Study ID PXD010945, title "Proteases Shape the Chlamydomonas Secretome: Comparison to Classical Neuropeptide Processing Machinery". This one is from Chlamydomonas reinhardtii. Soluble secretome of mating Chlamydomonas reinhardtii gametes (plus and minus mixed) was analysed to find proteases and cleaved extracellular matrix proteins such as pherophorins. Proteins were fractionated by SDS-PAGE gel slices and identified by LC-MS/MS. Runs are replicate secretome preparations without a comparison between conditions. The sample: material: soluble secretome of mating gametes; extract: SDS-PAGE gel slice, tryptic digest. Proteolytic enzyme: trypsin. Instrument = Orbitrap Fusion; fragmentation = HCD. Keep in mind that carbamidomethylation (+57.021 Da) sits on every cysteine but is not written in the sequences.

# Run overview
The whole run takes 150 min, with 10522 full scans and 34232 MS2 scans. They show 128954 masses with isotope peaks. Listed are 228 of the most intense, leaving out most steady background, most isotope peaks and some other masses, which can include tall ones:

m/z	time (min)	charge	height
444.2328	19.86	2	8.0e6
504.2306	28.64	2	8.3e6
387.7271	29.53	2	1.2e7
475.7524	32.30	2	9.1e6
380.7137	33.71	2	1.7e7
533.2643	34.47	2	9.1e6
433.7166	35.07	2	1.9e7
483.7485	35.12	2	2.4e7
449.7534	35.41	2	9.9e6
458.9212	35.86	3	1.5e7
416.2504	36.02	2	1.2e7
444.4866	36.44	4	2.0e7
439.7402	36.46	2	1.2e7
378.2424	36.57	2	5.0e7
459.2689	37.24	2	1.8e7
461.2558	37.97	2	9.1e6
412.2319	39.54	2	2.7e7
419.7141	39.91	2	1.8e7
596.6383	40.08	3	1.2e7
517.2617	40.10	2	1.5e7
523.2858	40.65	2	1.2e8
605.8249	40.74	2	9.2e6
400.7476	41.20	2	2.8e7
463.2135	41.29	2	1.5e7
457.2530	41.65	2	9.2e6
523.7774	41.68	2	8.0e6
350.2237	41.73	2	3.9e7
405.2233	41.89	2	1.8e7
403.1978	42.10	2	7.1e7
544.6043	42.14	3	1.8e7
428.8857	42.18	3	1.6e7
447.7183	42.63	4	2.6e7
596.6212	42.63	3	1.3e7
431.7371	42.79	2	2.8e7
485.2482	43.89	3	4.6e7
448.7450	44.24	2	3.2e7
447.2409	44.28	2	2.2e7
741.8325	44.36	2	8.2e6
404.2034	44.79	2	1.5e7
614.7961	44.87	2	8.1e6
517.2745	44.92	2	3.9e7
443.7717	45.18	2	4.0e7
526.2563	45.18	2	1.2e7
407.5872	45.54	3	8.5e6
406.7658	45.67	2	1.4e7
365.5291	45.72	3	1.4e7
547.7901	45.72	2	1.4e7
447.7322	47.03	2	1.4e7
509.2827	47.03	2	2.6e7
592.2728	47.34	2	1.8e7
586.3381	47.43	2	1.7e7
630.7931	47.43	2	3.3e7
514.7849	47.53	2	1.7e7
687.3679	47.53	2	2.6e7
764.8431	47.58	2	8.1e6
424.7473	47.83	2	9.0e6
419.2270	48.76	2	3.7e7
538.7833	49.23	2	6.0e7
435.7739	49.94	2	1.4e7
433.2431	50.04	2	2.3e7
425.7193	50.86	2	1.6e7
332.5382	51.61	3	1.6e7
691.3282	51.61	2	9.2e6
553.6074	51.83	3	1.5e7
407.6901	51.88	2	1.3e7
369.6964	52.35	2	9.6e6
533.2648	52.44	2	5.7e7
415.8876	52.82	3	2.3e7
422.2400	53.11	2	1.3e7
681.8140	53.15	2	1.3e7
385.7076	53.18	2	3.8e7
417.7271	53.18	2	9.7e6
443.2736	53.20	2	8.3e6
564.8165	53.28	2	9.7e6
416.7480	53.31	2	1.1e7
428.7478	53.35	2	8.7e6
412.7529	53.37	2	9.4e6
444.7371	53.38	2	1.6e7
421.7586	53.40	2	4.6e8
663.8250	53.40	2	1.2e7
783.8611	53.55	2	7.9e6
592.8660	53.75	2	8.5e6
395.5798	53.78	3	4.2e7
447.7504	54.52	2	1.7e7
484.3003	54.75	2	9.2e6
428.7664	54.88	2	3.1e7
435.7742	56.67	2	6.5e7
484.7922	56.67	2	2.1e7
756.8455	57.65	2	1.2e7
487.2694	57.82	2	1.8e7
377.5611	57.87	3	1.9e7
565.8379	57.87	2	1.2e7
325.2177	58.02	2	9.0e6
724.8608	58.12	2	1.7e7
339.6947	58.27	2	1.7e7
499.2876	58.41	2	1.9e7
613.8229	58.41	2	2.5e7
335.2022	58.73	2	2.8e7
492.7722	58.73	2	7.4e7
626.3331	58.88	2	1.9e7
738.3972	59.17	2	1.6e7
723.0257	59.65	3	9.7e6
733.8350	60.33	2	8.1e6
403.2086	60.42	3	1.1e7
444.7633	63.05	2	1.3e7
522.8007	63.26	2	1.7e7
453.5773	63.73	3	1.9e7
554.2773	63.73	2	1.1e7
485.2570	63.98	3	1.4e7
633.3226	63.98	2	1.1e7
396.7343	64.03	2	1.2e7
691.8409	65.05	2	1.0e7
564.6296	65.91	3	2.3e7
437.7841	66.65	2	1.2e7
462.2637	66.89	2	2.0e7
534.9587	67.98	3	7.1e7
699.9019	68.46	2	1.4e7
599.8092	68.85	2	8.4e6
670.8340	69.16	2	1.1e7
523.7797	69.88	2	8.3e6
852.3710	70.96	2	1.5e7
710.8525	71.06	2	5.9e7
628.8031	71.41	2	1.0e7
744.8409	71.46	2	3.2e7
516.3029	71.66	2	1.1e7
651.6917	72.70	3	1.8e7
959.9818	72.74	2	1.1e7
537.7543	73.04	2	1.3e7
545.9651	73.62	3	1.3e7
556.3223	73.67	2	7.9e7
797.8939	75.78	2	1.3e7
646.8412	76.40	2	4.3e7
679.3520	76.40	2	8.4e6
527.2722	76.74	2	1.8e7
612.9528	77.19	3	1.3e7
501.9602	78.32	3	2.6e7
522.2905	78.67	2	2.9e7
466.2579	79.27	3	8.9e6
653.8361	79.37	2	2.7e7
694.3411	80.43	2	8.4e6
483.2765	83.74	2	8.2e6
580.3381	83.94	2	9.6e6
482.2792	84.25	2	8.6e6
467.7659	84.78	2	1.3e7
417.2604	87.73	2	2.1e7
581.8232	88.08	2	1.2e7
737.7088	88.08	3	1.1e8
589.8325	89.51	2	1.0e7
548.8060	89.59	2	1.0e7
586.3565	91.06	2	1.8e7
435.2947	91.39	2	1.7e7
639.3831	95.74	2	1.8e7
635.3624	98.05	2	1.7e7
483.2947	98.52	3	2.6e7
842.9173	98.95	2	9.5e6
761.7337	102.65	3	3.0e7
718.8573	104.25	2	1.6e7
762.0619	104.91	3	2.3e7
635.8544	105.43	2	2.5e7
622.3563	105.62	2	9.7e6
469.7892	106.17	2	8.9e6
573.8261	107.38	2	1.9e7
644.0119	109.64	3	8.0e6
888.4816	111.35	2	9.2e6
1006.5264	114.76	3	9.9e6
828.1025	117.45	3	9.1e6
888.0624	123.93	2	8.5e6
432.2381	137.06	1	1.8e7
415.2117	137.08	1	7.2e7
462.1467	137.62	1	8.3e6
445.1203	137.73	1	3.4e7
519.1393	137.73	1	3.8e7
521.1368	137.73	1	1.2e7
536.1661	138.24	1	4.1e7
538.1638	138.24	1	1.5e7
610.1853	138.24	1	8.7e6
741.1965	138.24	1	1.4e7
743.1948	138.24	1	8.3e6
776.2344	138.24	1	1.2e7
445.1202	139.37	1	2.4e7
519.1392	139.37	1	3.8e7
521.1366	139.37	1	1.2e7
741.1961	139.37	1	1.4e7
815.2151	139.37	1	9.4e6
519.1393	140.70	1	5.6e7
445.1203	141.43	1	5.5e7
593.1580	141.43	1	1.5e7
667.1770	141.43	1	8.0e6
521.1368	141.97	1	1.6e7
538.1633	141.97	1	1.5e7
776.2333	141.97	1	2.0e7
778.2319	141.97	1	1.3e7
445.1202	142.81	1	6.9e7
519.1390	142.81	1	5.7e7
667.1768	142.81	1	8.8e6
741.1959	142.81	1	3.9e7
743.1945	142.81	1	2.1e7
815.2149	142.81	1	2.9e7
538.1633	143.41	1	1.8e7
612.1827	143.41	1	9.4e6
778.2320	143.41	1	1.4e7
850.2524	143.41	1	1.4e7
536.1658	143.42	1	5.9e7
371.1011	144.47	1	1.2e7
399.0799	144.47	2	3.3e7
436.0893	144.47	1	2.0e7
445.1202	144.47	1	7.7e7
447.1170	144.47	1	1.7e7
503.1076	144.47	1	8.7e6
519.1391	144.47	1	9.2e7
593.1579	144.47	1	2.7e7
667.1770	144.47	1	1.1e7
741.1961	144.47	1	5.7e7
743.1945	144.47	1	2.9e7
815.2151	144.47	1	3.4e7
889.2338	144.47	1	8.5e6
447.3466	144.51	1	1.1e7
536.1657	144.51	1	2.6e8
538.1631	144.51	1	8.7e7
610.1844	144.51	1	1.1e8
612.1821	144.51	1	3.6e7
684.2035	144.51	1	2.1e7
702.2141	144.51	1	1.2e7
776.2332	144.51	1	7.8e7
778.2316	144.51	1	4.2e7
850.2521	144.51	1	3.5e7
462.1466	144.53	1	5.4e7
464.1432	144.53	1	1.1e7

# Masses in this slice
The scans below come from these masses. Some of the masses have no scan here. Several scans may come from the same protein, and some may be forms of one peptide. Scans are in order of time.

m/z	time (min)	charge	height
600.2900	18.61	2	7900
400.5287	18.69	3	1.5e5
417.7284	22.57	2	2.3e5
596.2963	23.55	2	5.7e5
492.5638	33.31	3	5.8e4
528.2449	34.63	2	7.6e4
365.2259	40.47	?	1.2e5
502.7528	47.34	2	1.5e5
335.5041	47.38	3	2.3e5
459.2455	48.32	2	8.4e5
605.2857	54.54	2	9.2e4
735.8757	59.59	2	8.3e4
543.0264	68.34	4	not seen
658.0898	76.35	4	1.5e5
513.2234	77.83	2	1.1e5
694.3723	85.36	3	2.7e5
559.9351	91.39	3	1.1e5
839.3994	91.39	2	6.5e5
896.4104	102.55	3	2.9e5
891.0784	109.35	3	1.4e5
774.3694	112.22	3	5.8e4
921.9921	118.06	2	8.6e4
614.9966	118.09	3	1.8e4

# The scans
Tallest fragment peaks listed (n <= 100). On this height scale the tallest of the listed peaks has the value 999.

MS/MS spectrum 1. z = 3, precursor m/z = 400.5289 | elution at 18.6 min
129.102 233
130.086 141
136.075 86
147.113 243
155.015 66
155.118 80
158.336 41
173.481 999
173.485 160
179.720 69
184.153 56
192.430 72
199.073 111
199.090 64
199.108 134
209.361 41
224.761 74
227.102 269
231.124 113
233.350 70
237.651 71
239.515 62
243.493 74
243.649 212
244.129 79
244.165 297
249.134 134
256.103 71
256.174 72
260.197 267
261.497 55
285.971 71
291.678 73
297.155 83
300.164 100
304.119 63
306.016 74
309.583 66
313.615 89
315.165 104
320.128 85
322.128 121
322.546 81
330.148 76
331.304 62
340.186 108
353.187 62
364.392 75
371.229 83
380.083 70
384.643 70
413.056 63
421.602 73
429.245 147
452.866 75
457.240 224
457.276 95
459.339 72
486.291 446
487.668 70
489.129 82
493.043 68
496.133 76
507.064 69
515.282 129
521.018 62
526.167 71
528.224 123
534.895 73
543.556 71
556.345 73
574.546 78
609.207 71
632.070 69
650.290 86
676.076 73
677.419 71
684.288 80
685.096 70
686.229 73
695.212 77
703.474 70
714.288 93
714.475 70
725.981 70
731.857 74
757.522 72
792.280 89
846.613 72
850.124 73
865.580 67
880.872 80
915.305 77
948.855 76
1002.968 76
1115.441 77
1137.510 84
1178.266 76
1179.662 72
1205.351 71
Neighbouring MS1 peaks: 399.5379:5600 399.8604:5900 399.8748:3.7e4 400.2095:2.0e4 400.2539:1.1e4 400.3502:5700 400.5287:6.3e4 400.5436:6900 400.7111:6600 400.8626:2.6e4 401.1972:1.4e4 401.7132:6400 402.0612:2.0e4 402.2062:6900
Candidates:
1) KHM(ox)DDAPELK (very strong)
Assignments: y4 at 486.291, y2 at 260.197, y1 at 147.113, y1-H2O at 129.102, y4++ at 243.649, y1-NH3 at 130.086, b2-NH3 at 249.134, b4 at 528.224, b5++ at 322.128, b6 at 714.288, b5-NH3++ at 313.615, b6-CH4SO at 650.290, y3-H2O at 371.229, b4-NH3++ at 256.103

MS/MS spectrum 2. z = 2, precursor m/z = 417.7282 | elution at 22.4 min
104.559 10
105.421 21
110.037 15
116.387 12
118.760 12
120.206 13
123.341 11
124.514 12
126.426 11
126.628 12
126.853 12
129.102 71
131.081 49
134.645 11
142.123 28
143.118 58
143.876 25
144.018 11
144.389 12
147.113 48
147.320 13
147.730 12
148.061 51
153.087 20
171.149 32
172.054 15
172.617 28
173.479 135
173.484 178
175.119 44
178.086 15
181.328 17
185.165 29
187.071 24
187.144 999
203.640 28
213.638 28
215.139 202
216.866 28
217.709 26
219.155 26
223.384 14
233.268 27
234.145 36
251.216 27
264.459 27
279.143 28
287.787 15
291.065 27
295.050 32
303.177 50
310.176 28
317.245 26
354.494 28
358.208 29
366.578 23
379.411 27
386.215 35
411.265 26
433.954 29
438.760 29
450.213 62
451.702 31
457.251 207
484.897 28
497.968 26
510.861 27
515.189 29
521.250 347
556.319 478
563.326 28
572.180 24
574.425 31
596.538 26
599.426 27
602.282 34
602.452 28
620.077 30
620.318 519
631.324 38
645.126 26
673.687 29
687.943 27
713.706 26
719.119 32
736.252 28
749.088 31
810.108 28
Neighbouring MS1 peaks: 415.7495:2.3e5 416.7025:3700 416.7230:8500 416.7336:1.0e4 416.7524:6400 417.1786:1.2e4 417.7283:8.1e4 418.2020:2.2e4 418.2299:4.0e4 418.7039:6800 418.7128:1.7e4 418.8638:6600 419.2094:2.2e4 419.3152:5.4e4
Candidates:
1) TLVAM(ox)QR (very strong)
Assignments: a2 at 187.144, y5 at 620.318, y5-CH4SO at 556.319, y4 at 521.250, y4-CH4SO at 457.251, b2 at 215.139, y3 at 450.213, y2 at 303.177, y1 at 175.119, y3-CH4SO at 386.215

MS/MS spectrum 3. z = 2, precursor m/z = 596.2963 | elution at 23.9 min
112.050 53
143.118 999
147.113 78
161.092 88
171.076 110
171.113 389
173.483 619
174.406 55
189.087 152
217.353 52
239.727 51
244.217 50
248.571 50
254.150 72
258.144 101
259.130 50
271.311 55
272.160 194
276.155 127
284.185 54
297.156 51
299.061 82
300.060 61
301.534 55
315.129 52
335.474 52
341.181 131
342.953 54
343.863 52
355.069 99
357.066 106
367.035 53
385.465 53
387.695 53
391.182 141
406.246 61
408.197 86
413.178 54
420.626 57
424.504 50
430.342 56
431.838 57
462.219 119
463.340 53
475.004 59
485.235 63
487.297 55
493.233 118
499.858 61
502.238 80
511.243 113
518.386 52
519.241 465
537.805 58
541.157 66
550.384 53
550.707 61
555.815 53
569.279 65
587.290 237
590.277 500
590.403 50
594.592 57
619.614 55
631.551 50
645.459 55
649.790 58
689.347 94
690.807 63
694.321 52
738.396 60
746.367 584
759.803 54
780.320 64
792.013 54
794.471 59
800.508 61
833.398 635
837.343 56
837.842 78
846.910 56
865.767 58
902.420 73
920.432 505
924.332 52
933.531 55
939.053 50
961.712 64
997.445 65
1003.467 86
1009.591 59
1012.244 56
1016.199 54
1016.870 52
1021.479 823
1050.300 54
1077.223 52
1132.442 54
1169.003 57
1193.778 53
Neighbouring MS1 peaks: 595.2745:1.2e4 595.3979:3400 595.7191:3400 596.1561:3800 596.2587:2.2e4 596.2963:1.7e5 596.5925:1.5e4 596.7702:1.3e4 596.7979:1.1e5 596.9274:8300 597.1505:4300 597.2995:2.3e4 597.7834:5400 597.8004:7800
Candidates:
1) AVTSSGVAGADEK (very strong)
Assignments: a2 at 143.118, y11 at 1021.479, y9 at 833.398, y8 at 746.367, y10 at 920.432, y6 at 590.277, y5 at 519.241, b2 at 171.113, precursor-H2O++ at 587.290, b3 at 272.160, internal TS at 189.087, y3 at 391.182, b4-H2O at 341.181, y2 at 276.155, y4 at 462.219, y11++ at 511.243, internal TS-H2O at 171.076, y2-H2O at 258.144, y7 at 689.347, internal TS-CO at 161.092, y11-H2O at 1003.467, y9-H2O++ at 408.197, y11-H2O++ at 502.238, y1 at 147.113, y10-H2O at 902.420, b3-H2O at 254.150, b6-H2O at 485.235, internal AGAD at 315.129, y2-NH3 at 259.130

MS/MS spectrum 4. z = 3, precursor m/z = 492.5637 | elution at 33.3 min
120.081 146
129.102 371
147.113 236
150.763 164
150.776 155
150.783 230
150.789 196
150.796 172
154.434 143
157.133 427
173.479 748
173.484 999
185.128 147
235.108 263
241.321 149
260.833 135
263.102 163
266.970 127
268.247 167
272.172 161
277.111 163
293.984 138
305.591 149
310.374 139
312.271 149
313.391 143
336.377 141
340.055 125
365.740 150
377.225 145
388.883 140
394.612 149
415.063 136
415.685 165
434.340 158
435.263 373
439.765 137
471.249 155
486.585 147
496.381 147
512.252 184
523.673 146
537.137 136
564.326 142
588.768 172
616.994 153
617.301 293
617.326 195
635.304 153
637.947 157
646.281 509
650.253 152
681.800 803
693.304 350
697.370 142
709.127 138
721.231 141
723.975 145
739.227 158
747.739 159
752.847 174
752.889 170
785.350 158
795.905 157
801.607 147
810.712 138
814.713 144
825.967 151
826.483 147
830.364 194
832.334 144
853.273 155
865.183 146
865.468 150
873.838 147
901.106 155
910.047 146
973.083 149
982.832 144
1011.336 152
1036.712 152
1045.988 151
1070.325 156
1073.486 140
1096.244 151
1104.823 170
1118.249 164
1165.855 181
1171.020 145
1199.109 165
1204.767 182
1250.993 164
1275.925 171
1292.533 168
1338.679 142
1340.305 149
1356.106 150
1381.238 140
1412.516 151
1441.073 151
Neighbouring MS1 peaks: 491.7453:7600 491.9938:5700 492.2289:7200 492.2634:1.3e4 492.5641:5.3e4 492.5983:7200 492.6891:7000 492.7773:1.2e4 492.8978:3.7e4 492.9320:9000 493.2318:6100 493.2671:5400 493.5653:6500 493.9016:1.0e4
Candidates:
1) LADFAQHSESNEK (very strong)
Assignments: y12++ at 681.800, y11++ at 646.281, a2 at 157.133, y1-H2O at 129.102, y6 at 693.304, y1 at 147.113, y7 at 830.364, y10++ at 588.768, y7++ at 415.685, b2 at 185.128, immonium F at 120.081

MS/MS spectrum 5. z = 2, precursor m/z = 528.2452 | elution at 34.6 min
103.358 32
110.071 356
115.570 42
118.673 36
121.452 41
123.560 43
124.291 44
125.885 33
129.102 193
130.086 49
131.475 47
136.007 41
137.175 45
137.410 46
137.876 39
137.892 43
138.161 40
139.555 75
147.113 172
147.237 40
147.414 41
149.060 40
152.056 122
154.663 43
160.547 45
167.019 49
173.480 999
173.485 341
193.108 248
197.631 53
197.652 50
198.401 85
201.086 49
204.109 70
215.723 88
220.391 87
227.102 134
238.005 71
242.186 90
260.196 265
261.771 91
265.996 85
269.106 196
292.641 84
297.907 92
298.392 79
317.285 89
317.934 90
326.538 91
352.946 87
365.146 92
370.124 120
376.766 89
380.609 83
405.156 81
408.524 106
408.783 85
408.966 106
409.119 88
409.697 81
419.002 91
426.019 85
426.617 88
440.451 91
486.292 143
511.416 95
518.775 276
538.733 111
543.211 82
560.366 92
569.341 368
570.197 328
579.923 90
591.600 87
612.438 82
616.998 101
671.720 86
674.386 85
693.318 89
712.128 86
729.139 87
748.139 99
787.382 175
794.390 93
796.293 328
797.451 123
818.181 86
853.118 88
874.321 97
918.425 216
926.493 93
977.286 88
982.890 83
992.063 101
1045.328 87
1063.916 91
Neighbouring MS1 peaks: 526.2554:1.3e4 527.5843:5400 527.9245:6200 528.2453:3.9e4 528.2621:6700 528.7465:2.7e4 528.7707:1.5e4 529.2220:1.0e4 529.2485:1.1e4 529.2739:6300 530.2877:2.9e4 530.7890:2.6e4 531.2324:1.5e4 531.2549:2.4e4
Compared with scan 1, the neutral mass is about 144.09 Da lighter. Shared peaks include that scan's y1, y2 and y4. Moved by the same mass: scan 1's b6 to 570.197 (b5 here).
Candidates:
1) HMDDAPELK (very strong)
Assignments: immonium H at 110.071, b7 at 796.293, b5 at 570.197, y2 at 260.196, y8 at 918.425, b2 at 269.106, y1-H2O at 129.102, y7 at 787.382, y1 at 147.113, y4 at 486.292, y2-H2O at 242.186, y1-NH3 at 130.086

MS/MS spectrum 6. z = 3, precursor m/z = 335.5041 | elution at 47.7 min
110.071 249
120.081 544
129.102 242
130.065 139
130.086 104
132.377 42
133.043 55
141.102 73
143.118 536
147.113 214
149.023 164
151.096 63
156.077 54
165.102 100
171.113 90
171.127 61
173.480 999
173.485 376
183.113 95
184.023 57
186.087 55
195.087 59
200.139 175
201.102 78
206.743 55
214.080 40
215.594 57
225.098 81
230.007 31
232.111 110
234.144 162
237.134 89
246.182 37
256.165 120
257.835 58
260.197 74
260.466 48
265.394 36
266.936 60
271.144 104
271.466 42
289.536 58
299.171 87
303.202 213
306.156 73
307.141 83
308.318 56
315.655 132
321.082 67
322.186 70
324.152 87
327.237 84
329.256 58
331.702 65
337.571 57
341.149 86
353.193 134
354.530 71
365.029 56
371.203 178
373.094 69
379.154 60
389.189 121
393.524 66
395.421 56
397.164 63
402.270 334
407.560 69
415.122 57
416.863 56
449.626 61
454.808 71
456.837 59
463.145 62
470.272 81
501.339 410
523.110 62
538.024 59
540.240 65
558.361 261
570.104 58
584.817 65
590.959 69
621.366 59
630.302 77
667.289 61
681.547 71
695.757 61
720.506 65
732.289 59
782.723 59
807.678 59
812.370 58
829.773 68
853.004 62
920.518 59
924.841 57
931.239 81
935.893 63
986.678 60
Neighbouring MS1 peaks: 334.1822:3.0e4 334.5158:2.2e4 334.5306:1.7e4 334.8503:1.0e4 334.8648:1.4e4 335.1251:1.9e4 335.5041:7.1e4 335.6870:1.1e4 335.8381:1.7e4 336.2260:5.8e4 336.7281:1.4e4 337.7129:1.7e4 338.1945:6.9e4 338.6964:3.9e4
Candidates:
1) NLFCVHSK (very strong)
Assignments: immonium F at 120.081, immonium H at 110.071, y1-H2O at 129.102, y1 at 147.113, y3 at 371.203, a2 at 200.139, y2 at 234.144, y3-H2O at 353.193, y5++ at 315.655, y6++ at 389.189, y1-NH3 at 130.086, y5-NH3++ at 307.141, y4 at 470.272, y5 at 630.302, internal CVH at 397.164, immonium C(cam) at 133.043

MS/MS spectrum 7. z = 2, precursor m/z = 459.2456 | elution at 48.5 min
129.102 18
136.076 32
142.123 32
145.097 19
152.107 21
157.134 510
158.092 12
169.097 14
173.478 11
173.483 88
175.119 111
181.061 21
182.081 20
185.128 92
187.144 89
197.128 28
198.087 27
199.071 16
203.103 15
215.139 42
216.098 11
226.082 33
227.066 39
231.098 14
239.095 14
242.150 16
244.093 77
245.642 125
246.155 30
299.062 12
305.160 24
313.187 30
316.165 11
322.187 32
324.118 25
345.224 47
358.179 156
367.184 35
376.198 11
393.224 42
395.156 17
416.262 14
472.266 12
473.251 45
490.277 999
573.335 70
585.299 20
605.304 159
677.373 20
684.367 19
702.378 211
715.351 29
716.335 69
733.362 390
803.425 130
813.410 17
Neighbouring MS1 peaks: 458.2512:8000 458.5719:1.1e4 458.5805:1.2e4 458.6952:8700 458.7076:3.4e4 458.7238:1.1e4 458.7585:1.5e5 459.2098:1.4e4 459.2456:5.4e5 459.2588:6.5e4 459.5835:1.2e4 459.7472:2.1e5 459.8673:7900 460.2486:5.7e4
Candidates:
1) AIQDPAFR (very strong)
Assignments: y4 at 490.277, a2 at 157.134, y6 at 733.362, y5 at 605.304, y6-H2O++ at 358.179, y4++ at 245.642, y1 at 175.119, b2 at 185.128, internal QD at 244.093, y6-NH3 at 716.335, y4-NH3 at 473.251, y3 at 393.224, y6++ at 367.184, y2 at 322.187, b3 at 313.187, y6-H2O at 715.351, y2-NH3 at 305.160, internal IQ at 242.150, internal PA at 169.097, y1-NH3 at 158.092, y4-H2O at 472.266, internal PAF at 316.165, y3-NH3 at 376.198, internal QD-CO at 216.098

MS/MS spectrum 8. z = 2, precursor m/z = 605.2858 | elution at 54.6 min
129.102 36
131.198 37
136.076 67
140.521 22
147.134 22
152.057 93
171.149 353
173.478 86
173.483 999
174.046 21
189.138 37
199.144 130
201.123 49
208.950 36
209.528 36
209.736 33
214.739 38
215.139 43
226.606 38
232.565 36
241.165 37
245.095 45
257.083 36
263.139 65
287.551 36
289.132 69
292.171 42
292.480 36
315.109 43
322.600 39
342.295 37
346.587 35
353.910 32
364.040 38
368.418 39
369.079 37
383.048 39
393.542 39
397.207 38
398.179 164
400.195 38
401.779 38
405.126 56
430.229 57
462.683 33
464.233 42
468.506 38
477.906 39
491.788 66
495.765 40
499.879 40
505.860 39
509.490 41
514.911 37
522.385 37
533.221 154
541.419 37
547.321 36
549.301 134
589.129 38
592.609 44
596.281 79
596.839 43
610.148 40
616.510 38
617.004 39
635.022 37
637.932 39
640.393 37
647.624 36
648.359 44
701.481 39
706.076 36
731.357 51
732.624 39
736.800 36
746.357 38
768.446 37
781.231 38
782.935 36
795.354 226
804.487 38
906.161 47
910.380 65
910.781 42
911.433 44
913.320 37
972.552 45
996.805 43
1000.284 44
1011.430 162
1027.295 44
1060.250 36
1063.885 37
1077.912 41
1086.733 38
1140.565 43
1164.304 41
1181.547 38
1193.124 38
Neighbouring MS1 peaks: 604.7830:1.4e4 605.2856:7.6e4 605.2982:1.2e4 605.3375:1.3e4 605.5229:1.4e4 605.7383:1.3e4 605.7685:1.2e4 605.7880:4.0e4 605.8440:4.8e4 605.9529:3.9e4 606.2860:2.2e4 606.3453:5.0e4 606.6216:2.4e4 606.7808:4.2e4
Candidates:
1) VVTDPM(ox)CKPF (weak)
Assignments: a2 at 171.149, y6 at 795.354, y6++ at 398.179, y8 at 1011.430, internal PM(ox)CK at 533.221, b2 at 199.144, precursor-H2O++ at 596.281, y2 at 263.139, y7 at 910.380, internal PM(ox)C at 405.126, y6-CH4SO at 731.357, b4-H2O at 397.207

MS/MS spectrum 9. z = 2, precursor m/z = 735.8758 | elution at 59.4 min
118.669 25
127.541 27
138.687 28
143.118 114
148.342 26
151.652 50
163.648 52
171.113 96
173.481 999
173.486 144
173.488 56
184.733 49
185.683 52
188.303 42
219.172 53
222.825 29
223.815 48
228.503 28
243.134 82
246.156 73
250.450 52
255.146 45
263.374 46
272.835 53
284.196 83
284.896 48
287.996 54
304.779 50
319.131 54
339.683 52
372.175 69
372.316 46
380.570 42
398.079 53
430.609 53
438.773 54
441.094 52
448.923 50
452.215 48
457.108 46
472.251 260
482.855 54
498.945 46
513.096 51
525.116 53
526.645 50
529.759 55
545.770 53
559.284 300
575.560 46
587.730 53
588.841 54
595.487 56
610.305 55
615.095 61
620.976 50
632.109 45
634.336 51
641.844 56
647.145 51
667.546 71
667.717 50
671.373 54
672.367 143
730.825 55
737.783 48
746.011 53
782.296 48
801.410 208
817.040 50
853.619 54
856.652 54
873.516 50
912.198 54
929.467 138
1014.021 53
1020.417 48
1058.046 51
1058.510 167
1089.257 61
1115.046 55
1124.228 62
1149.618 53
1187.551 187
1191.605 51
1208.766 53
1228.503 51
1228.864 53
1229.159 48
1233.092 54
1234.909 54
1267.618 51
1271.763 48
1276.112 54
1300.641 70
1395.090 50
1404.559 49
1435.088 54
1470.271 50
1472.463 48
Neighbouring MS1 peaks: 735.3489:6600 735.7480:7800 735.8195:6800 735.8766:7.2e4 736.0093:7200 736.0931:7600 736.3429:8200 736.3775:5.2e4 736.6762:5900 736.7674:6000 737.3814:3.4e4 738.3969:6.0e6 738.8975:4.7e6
Candidates:
1) AVIEEQELSPEAR (very strong)
Assignments: y5 at 559.284, y4 at 472.251, y7 at 801.410, y10 at 1187.551, y9 at 1058.510, y6 at 672.367, y8 at 929.467, a2 at 143.118, b2 at 171.113, b3 at 284.196, y2 at 246.156, y11 at 1300.641, internal IEE at 372.175, y9++ at 529.759

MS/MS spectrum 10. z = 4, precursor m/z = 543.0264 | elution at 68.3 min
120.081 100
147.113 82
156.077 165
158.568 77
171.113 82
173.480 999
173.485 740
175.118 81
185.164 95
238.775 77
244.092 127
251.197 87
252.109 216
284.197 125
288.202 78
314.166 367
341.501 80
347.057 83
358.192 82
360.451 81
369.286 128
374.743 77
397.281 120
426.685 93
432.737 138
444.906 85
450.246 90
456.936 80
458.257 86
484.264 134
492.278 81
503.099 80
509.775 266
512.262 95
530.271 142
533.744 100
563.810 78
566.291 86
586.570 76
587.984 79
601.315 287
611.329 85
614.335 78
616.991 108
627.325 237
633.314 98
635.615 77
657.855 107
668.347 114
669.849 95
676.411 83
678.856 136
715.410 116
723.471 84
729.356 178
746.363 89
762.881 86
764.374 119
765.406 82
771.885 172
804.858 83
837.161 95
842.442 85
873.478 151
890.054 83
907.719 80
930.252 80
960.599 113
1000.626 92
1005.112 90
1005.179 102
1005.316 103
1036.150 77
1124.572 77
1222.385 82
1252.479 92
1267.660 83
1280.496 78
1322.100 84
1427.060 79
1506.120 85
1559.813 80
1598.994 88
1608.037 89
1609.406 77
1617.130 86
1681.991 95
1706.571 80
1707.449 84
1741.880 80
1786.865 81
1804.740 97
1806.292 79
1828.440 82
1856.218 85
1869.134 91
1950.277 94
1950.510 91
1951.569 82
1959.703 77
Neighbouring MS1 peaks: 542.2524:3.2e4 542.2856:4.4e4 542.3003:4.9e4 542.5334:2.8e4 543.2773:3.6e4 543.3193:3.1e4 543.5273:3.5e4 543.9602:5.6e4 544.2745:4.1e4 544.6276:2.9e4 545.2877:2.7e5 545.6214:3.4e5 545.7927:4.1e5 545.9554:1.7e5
Candidates:
1) HNVVILANHQTEADPGVFAH (very strong)
Assignments: y6++ at 314.166, y6 at 627.325, b2 at 252.109, b14++ at 771.885, y1 at 156.077, y5 at 530.271, b12++ at 678.856, immonium F at 120.081, b12-H2O++ at 669.849, b4 at 450.246, b14-H2O++ at 762.881, b16+++ at 566.291, b6 at 676.411, b11++ at 614.335, b10++ at 563.810

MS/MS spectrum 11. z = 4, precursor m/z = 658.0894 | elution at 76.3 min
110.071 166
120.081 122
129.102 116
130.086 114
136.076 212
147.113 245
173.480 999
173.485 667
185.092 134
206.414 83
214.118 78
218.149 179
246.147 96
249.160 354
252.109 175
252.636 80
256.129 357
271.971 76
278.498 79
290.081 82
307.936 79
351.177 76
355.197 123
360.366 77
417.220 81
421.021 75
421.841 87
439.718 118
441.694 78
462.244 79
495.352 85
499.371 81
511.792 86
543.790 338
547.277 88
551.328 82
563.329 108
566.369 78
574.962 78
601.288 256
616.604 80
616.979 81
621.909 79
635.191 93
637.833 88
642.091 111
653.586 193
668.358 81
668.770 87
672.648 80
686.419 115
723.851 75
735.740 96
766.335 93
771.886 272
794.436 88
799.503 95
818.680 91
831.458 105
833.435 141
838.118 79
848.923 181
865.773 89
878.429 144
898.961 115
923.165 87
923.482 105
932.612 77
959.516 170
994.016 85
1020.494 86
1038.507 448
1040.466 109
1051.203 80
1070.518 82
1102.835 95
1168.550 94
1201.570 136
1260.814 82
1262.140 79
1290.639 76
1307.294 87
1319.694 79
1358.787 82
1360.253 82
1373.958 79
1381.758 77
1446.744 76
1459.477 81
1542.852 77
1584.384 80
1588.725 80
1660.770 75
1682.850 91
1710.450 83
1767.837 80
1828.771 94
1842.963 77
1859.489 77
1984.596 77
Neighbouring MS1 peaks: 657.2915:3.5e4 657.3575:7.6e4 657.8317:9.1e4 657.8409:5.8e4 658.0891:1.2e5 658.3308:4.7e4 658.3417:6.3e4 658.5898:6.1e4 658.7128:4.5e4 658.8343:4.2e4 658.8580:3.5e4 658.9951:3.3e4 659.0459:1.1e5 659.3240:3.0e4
Candidates:
1) HNVVILANHQTEADPGVFAHM(ox)LAK isolated at M+1 (strong)
Assignments: y10++ at 543.790, b14++ at 771.886, y1 at 147.113, precursor-NH3++++ at 653.586, b16++ at 848.923, y2 at 218.149, b2 at 252.109, immonium H at 110.071, y7 at 833.435, immonium F at 120.081, y1-H2O at 129.102, y1-NH3 at 130.086, b5 at 563.329, b15+++ at 547.277, y10-CH4SO++ at 511.792, y5-CH4SO at 551.328, y7++ at 417.220, y16 at 1767.837, b3 at 351.177

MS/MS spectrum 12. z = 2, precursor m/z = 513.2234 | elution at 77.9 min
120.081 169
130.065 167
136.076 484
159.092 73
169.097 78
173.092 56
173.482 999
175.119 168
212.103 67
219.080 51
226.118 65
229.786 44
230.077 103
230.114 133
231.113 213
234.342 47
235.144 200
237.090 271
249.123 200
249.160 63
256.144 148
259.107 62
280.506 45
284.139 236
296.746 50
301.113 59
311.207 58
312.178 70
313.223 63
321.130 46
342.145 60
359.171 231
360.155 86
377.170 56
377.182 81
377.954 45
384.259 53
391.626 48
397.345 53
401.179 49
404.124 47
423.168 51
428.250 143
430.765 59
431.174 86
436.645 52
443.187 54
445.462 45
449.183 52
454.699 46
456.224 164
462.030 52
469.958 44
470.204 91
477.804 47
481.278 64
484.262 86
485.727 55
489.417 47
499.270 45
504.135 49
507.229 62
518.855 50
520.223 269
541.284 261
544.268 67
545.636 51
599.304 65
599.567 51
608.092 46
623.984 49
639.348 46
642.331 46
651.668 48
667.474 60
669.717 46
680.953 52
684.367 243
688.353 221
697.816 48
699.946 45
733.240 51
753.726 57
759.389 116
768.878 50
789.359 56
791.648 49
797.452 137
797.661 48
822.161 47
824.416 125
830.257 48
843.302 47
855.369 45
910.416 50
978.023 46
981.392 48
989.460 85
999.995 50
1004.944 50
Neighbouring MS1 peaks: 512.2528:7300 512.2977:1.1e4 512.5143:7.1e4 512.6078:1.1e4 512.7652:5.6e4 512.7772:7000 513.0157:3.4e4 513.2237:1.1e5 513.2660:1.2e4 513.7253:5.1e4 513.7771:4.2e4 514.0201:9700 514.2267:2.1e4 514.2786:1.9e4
Candidates:
1) EFTQPWM(ox)A (weak)
Assignments: y2 at 237.090, y4 at 520.223, y3-CH4SO at 359.171, a2 at 249.123, immonium F at 120.081, y4-CH4SO at 456.224, b3-H2O at 360.155, immonium W at 159.092, b2-H2O at 259.107, y2-CH4SO at 173.092, b6 at 789.359, y2-H2O at 219.080, y3 at 423.168
Likely also present: KLAANADLYVNDAFGTAHR, charge 4, m/z 512.51; its peaks: y1 at 175.119, y2 at 312.178, b3 at 313.223, b4 at 384.259, y4 at 484.262, y5 at 541.284, b7 at 684.367, y6 at 688.353, y7 at 759.389, b8 at 797.452

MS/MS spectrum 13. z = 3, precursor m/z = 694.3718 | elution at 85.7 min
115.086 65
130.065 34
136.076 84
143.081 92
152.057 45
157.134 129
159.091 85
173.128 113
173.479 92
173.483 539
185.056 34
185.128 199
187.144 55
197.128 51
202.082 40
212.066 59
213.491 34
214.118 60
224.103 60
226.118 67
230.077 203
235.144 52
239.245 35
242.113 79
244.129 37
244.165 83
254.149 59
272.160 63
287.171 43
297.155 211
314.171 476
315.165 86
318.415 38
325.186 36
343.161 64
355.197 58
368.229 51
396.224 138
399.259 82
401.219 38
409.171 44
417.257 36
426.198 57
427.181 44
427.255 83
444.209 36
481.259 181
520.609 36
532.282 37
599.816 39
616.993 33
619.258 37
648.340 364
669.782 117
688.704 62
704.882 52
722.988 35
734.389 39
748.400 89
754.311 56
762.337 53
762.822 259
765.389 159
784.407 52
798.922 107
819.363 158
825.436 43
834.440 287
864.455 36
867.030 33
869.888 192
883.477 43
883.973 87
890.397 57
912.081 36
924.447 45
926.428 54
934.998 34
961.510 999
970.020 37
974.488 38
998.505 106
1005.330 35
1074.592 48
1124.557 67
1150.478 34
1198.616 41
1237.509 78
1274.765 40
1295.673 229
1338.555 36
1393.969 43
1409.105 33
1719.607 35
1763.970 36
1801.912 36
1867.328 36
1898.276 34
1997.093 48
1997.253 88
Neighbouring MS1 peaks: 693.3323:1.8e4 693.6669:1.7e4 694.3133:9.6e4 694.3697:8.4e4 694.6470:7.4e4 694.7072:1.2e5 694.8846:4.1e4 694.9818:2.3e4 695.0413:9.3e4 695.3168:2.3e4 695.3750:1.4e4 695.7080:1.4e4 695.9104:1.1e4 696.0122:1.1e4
Candidates:
1) AAATVATSLPTVDVQFHQPK (very strong)
Assignments: y18-NH3++ at 961.510, internal VDV at 314.171, y11++ at 648.340, y15++ at 834.440, y11 at 1295.673, b4-H2O at 297.155, b5-H2O at 396.224, y14++ at 798.922, y8 at 998.505, b2 at 143.081, y13++ at 748.400, y16++ at 883.973, b4 at 315.165, y2 at 244.165, internal AAT-H2O at 226.118, a2 at 115.086, internal DVQ at 343.161, internal ATV at 272.160, b3 at 214.118, internal ATV-H2O at 254.149, y3-NH3 at 355.197, y12++ at 704.882, y6 at 784.407, y15-H2O++ at 825.436, a4 at 287.171, y10++ at 599.816, y18++ at 970.020, internal AAT at 244.129

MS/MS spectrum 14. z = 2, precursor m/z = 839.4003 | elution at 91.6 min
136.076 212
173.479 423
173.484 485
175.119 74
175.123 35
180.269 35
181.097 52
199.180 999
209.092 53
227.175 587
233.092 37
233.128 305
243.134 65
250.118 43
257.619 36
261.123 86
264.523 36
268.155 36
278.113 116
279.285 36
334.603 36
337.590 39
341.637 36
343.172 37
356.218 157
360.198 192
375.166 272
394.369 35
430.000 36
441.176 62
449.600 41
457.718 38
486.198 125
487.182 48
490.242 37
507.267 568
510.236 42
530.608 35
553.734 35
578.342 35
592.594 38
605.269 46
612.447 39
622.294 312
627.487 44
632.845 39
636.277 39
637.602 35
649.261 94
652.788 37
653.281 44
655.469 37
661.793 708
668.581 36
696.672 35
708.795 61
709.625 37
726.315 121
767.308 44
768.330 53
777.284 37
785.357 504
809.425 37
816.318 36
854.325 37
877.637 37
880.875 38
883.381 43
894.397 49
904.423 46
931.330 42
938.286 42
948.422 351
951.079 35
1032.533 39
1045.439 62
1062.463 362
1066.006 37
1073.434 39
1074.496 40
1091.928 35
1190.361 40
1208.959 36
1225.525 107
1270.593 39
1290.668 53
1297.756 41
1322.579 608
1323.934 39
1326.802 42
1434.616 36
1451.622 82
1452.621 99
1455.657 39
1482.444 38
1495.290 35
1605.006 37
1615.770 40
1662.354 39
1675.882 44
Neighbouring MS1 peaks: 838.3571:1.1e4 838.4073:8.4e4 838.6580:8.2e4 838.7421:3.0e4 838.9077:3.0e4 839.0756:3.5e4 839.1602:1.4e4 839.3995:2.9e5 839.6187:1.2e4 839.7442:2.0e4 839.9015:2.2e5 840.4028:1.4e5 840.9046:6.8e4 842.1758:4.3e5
Candidates:
1) LIEPYNYYDFGQR (very strong)
Assignments: a2 at 199.180, y10++ at 661.793, y10 at 1322.579, b2 at 227.175, y4 at 507.267, y6 at 785.357, y8 at 1062.463, y7 at 948.422, y5 at 622.294, internal PY-CO at 233.128, internal PYN at 375.166, immonium Y at 136.076, y3 at 360.198, b3 at 356.218, y11++ at 726.315, internal YN at 278.113, y9 at 1225.525, y11 isotope at 1452.621, internal PY at 261.123, y11 at 1451.622, y1 at 175.119, internal IE at 243.134, internal YNY at 441.176, y8-NH3 at 1045.439, y6-NH3 at 768.330, y5-NH3 at 605.269, y10-NH3++ at 653.281, internal YN-CO at 250.118, y3-NH3 at 343.172, y10-H2O++ at 652.788, y4-NH3 at 490.242, internal PYNYYD at 816.318

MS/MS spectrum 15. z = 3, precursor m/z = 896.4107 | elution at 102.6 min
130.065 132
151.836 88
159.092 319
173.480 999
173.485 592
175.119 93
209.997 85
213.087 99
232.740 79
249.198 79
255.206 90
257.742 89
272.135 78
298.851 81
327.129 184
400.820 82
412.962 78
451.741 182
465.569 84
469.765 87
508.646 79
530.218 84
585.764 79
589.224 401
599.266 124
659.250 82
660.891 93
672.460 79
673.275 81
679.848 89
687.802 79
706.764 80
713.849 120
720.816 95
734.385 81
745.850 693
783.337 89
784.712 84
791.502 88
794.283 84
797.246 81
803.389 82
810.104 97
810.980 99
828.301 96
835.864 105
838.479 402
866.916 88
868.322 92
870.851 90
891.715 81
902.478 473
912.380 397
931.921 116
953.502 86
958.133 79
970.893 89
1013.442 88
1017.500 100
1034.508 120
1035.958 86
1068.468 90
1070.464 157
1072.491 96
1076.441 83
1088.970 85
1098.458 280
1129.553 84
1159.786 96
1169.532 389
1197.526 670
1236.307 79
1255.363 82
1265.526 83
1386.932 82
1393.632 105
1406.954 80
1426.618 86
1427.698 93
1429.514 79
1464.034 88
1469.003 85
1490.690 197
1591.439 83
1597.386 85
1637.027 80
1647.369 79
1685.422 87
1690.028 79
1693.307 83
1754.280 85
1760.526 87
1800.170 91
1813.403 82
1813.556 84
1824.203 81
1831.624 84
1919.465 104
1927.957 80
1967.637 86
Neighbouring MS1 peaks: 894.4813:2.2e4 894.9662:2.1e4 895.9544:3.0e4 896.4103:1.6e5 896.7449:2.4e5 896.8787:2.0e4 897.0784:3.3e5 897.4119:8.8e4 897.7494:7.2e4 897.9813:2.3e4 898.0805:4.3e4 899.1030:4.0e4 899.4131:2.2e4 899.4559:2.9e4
Candidates:
1) DRPNANDEWVPDNFDPAAVELM(ox)R (strong)
Assignments: y13++ at 745.850, b10 at 1197.526, y8 at 902.478, y8-CH4SO at 838.479, internal PDNFD at 589.224, b8 at 912.380, a10 at 1169.532, immonium W at 159.092, b9 at 1098.458, y13 at 1490.690, internal PDN at 327.129, y8++ at 451.741, a9 at 1070.464, b10++ at 599.266, y13-CH4SO++ at 713.849, b14++ at 835.864, y12 at 1393.632, y9 at 1017.500, y1 at 175.119, b7 at 783.337, y9-CH4SO at 953.502, y6 at 734.385, b2 at 272.135

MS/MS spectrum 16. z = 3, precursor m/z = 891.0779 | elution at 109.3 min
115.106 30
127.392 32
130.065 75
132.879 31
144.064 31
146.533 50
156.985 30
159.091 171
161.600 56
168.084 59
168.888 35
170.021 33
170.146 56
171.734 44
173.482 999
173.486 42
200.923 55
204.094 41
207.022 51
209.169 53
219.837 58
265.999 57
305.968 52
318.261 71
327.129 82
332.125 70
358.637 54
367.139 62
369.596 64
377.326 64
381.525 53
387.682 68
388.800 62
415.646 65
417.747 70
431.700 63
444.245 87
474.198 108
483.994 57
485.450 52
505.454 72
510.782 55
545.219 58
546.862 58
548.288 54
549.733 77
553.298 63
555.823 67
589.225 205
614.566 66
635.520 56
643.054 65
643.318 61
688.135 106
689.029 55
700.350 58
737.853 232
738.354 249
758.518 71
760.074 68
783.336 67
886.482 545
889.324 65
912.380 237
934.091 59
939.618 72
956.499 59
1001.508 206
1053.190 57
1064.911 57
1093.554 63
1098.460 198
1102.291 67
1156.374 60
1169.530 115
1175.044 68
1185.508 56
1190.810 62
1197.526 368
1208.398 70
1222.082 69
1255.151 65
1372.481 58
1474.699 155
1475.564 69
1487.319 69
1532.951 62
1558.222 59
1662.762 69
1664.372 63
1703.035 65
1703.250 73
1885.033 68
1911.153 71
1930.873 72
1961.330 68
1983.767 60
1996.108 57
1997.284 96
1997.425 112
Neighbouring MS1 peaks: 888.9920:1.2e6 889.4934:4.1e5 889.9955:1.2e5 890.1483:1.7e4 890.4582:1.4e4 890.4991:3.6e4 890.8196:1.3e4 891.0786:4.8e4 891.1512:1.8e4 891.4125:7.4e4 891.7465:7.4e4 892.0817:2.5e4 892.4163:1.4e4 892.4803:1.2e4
Against scan 15, the neutral mass is about 16.00 Da lighter. Recurring here: scan 15's b7, b8, b9 and b10. Moved by the same mass, divided by the ion's charge: that scan's y8 to 886.482, y9 to 1001.508, y13 to 1474.699, y13++ to 737.853.
Candidates:
1) DRPNANDEWVPDNFDPAAVELMR (strong)
Assignments: y8 at 886.482, b10 at 1197.526, y13++ isotope at 738.354, b8 at 912.380, y13++ at 737.853, y9 at 1001.508, internal PDNFD at 589.225, b9 at 1098.460, immonium W at 159.091, y13 at 1474.699, a10 at 1169.530, internal PDNF at 474.198, internal PDN at 327.129, b9++ at 549.733, b7 at 783.336, y4 at 548.288

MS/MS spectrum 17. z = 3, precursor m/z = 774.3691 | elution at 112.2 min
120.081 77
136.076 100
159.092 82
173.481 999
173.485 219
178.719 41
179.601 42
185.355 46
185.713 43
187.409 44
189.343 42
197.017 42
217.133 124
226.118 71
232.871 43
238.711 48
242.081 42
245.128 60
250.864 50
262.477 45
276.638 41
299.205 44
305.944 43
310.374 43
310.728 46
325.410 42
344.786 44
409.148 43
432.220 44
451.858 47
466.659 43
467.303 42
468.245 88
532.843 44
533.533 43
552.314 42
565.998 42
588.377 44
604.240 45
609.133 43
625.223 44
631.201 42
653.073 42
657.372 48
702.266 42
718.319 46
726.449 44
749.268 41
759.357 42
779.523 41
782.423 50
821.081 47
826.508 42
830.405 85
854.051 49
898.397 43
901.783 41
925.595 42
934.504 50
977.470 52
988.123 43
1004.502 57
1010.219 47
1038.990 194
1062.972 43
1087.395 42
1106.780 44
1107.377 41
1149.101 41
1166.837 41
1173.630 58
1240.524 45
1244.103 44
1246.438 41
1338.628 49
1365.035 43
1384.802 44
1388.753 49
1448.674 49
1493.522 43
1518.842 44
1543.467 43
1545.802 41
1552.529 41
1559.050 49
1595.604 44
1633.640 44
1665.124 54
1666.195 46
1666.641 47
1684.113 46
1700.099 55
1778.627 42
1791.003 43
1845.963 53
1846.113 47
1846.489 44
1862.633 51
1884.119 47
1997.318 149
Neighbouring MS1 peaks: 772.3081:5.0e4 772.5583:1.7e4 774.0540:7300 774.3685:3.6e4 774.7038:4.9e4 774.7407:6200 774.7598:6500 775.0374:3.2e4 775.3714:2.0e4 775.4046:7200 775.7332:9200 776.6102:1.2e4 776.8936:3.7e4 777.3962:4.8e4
Candidates:
1) FPPQLEPAWDYFYDNYKK (weak)
Assignments: y16++ at 1038.990, a2 at 217.133, immonium Y at 136.076, y6 at 830.405, immonium W at 159.092, immonium F at 120.081, b2 at 245.128, y7 at 977.470, y4 at 552.314

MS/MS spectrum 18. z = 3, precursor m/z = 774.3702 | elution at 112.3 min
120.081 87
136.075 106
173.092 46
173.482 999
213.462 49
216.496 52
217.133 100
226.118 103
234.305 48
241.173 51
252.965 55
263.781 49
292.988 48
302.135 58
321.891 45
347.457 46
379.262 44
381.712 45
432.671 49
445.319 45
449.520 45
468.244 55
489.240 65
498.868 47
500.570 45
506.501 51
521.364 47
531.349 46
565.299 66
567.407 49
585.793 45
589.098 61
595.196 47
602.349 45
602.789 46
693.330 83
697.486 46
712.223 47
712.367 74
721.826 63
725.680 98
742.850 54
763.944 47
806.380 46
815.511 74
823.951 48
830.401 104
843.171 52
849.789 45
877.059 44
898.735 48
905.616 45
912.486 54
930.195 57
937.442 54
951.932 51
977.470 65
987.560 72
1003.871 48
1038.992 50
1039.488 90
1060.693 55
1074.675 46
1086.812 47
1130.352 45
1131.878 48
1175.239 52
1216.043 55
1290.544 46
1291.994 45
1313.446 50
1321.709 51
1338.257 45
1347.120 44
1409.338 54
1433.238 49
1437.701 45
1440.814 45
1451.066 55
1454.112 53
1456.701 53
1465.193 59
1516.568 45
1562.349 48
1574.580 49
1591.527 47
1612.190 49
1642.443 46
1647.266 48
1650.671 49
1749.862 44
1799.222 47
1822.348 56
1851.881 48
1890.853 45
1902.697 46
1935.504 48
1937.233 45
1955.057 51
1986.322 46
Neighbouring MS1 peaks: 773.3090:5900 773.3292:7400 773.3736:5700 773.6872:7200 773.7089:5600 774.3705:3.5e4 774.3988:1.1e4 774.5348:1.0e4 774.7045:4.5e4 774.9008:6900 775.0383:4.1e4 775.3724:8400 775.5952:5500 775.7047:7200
Candidates:
1) FPPQLEPAWDYFYDNYKK (strong)
Assignments: immonium Y at 136.075, y6 at 830.401, a2 at 217.133, y16++ isotope at 1039.488, immonium F at 120.081, b6 at 712.367, y7 at 977.470, y7++ at 489.240, y16++ at 1038.992, y14 at 1851.881

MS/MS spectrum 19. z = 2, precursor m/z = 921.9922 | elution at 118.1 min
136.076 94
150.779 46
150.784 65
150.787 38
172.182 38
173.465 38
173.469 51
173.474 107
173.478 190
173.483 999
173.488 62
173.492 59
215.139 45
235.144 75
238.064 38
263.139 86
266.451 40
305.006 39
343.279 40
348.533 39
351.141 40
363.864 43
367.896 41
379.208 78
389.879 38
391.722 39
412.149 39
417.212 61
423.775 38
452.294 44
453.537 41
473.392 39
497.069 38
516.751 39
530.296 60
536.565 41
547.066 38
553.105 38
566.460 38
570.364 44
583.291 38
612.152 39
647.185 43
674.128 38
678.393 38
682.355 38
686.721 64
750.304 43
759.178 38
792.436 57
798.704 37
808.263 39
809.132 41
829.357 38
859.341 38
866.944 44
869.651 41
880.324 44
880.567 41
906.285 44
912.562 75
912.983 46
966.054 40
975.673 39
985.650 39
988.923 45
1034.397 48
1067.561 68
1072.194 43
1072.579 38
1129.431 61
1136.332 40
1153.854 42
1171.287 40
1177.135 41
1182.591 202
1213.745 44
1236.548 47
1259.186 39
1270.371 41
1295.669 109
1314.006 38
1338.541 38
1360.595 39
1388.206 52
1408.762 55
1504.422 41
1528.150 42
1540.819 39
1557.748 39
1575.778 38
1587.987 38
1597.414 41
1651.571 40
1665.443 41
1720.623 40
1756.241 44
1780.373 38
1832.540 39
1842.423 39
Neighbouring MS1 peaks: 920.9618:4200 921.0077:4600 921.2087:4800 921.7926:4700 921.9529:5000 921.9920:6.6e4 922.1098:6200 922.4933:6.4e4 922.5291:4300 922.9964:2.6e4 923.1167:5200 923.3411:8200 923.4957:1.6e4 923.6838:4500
Candidates:
1) YVATLIDFQNSVLGFR (very strong)
Assignments: y10 at 1182.591, y11 at 1295.669, immonium Y at 136.076, b2 at 263.139, y3 at 379.208, a2 at 235.144, y9 at 1067.561, b4-H2O at 417.212, b5-H2O at 530.296, y7 at 792.436, y12 at 1408.762, precursor-H2O++ at 912.983, y6 at 678.393, y10-NH3++ at 583.291

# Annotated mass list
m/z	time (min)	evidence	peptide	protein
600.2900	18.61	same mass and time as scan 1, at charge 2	KHM(ox)DDAPELK	Glycerol-3-phosphate acyltransferase, chloroplastic (A0A2K3E3Z9)
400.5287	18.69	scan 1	KHM(ox)DDAPELK	Glycerol-3-phosphate acyltransferase, chloroplastic (A0A2K3E3Z9)
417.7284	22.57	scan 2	TLVAM(ox)QR	Glycerol-3-phosphate acyltransferase, chloroplastic (A0A2K3E3Z9)
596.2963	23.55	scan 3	AVTSSGVAGADEK	Glycerol-3-phosphate acyltransferase, chloroplastic (A0A2K3E3Z9)
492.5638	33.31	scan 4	LADFAQHSESNEK	MPN domain-containing protein (A0A2K3E5K0)
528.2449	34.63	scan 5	HMDDAPELK	Glycerol-3-phosphate acyltransferase, chloroplastic (A0A2K3E3Z9)
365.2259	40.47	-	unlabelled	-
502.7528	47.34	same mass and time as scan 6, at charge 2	NLFCVHSK	Glycerol-3-phosphate acyltransferase, chloroplastic (A0A2K3E3Z9)
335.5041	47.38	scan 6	NLFCVHSK	Glycerol-3-phosphate acyltransferase, chloroplastic (A0A2K3E3Z9)
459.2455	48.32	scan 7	AIQDPAFR	Glycerol-3-phosphate acyltransferase, chloroplastic (A0A2K3E3Z9)
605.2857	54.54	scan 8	VVTDPM(ox)CKPF (uncertain)	Glycerol-3-phosphate acyltransferase, chloroplastic (A0A2K3E3Z9), if the peptide is right
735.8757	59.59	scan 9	AVIEEQELSPEAR	MPN domain-containing protein (A0A2K3E5K0)
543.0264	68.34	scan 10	HNVVILANHQTEADPGVFAH	Glycerol-3-phosphate acyltransferase, chloroplastic (A0A2K3E3Z9)
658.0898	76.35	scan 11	HNVVILANHQTEADPGVFAHM(ox)LAK isolated at M+1	Glycerol-3-phosphate acyltransferase, chloroplastic (A0A2K3E3Z9)
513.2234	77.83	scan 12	EFTQPWM(ox)A (uncertain)	Glycerol-3-phosphate acyltransferase, chloroplastic (A0A2K3E3Z9), if the peptide is right
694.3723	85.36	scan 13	AAATVATSLPTVDVQFHQPK	Glycerol-3-phosphate acyltransferase, chloroplastic (A0A2K3E3Z9)
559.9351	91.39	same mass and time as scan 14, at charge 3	LIEPYNYYDFGQR	Glycerol-3-phosphate acyltransferase, chloroplastic (A0A2K3E3Z9)
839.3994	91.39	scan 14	LIEPYNYYDFGQR	Glycerol-3-phosphate acyltransferase, chloroplastic (A0A2K3E3Z9)
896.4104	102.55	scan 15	DRPNANDEWVPDNFDPAAVELM(ox)R	Glycerol-3-phosphate acyltransferase, chloroplastic (A0A2K3E3Z9)
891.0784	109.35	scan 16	DRPNANDEWVPDNFDPAAVELMR	Glycerol-3-phosphate acyltransferase, chloroplastic (A0A2K3E3Z9)
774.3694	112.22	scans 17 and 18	FPPQLEPAWDYFYDNYKK	Glycerol-3-phosphate acyltransferase, chloroplastic (A0A2K3E3Z9)
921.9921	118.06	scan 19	YVATLIDFQNSVLGFR	Glycerol-3-phosphate acyltransferase, chloroplastic (A0A2K3E3Z9)
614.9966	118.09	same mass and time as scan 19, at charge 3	YVATLIDFQNSVLGFR	Glycerol-3-phosphate acyltransferase, chloroplastic (A0A2K3E3Z9)

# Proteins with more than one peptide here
- Scans 1, 2, 3, 5, 6, 7, 10, 11, 13, 14, 15, 16, 18 and 19: 13 peptides of Glycerol-3-phosphate acyltransferase, chloroplastic (CHLRE_02g143000v5, A0A2K3E3Z9). These scans cover residues 29-48, 71-101, 131-159, 173-196, 227-244, 254-260, 278-300 and 391-398 of its 410 residues. Scans 8, 12 and 17 may belong here too.
- Scans 4 and 9: 2 peptides of MPN domain-containing protein (CHLRE_01g011500v5, A0A2K3E5K0). These scans cover residues 232-244 and 259-271 of its 310 residues.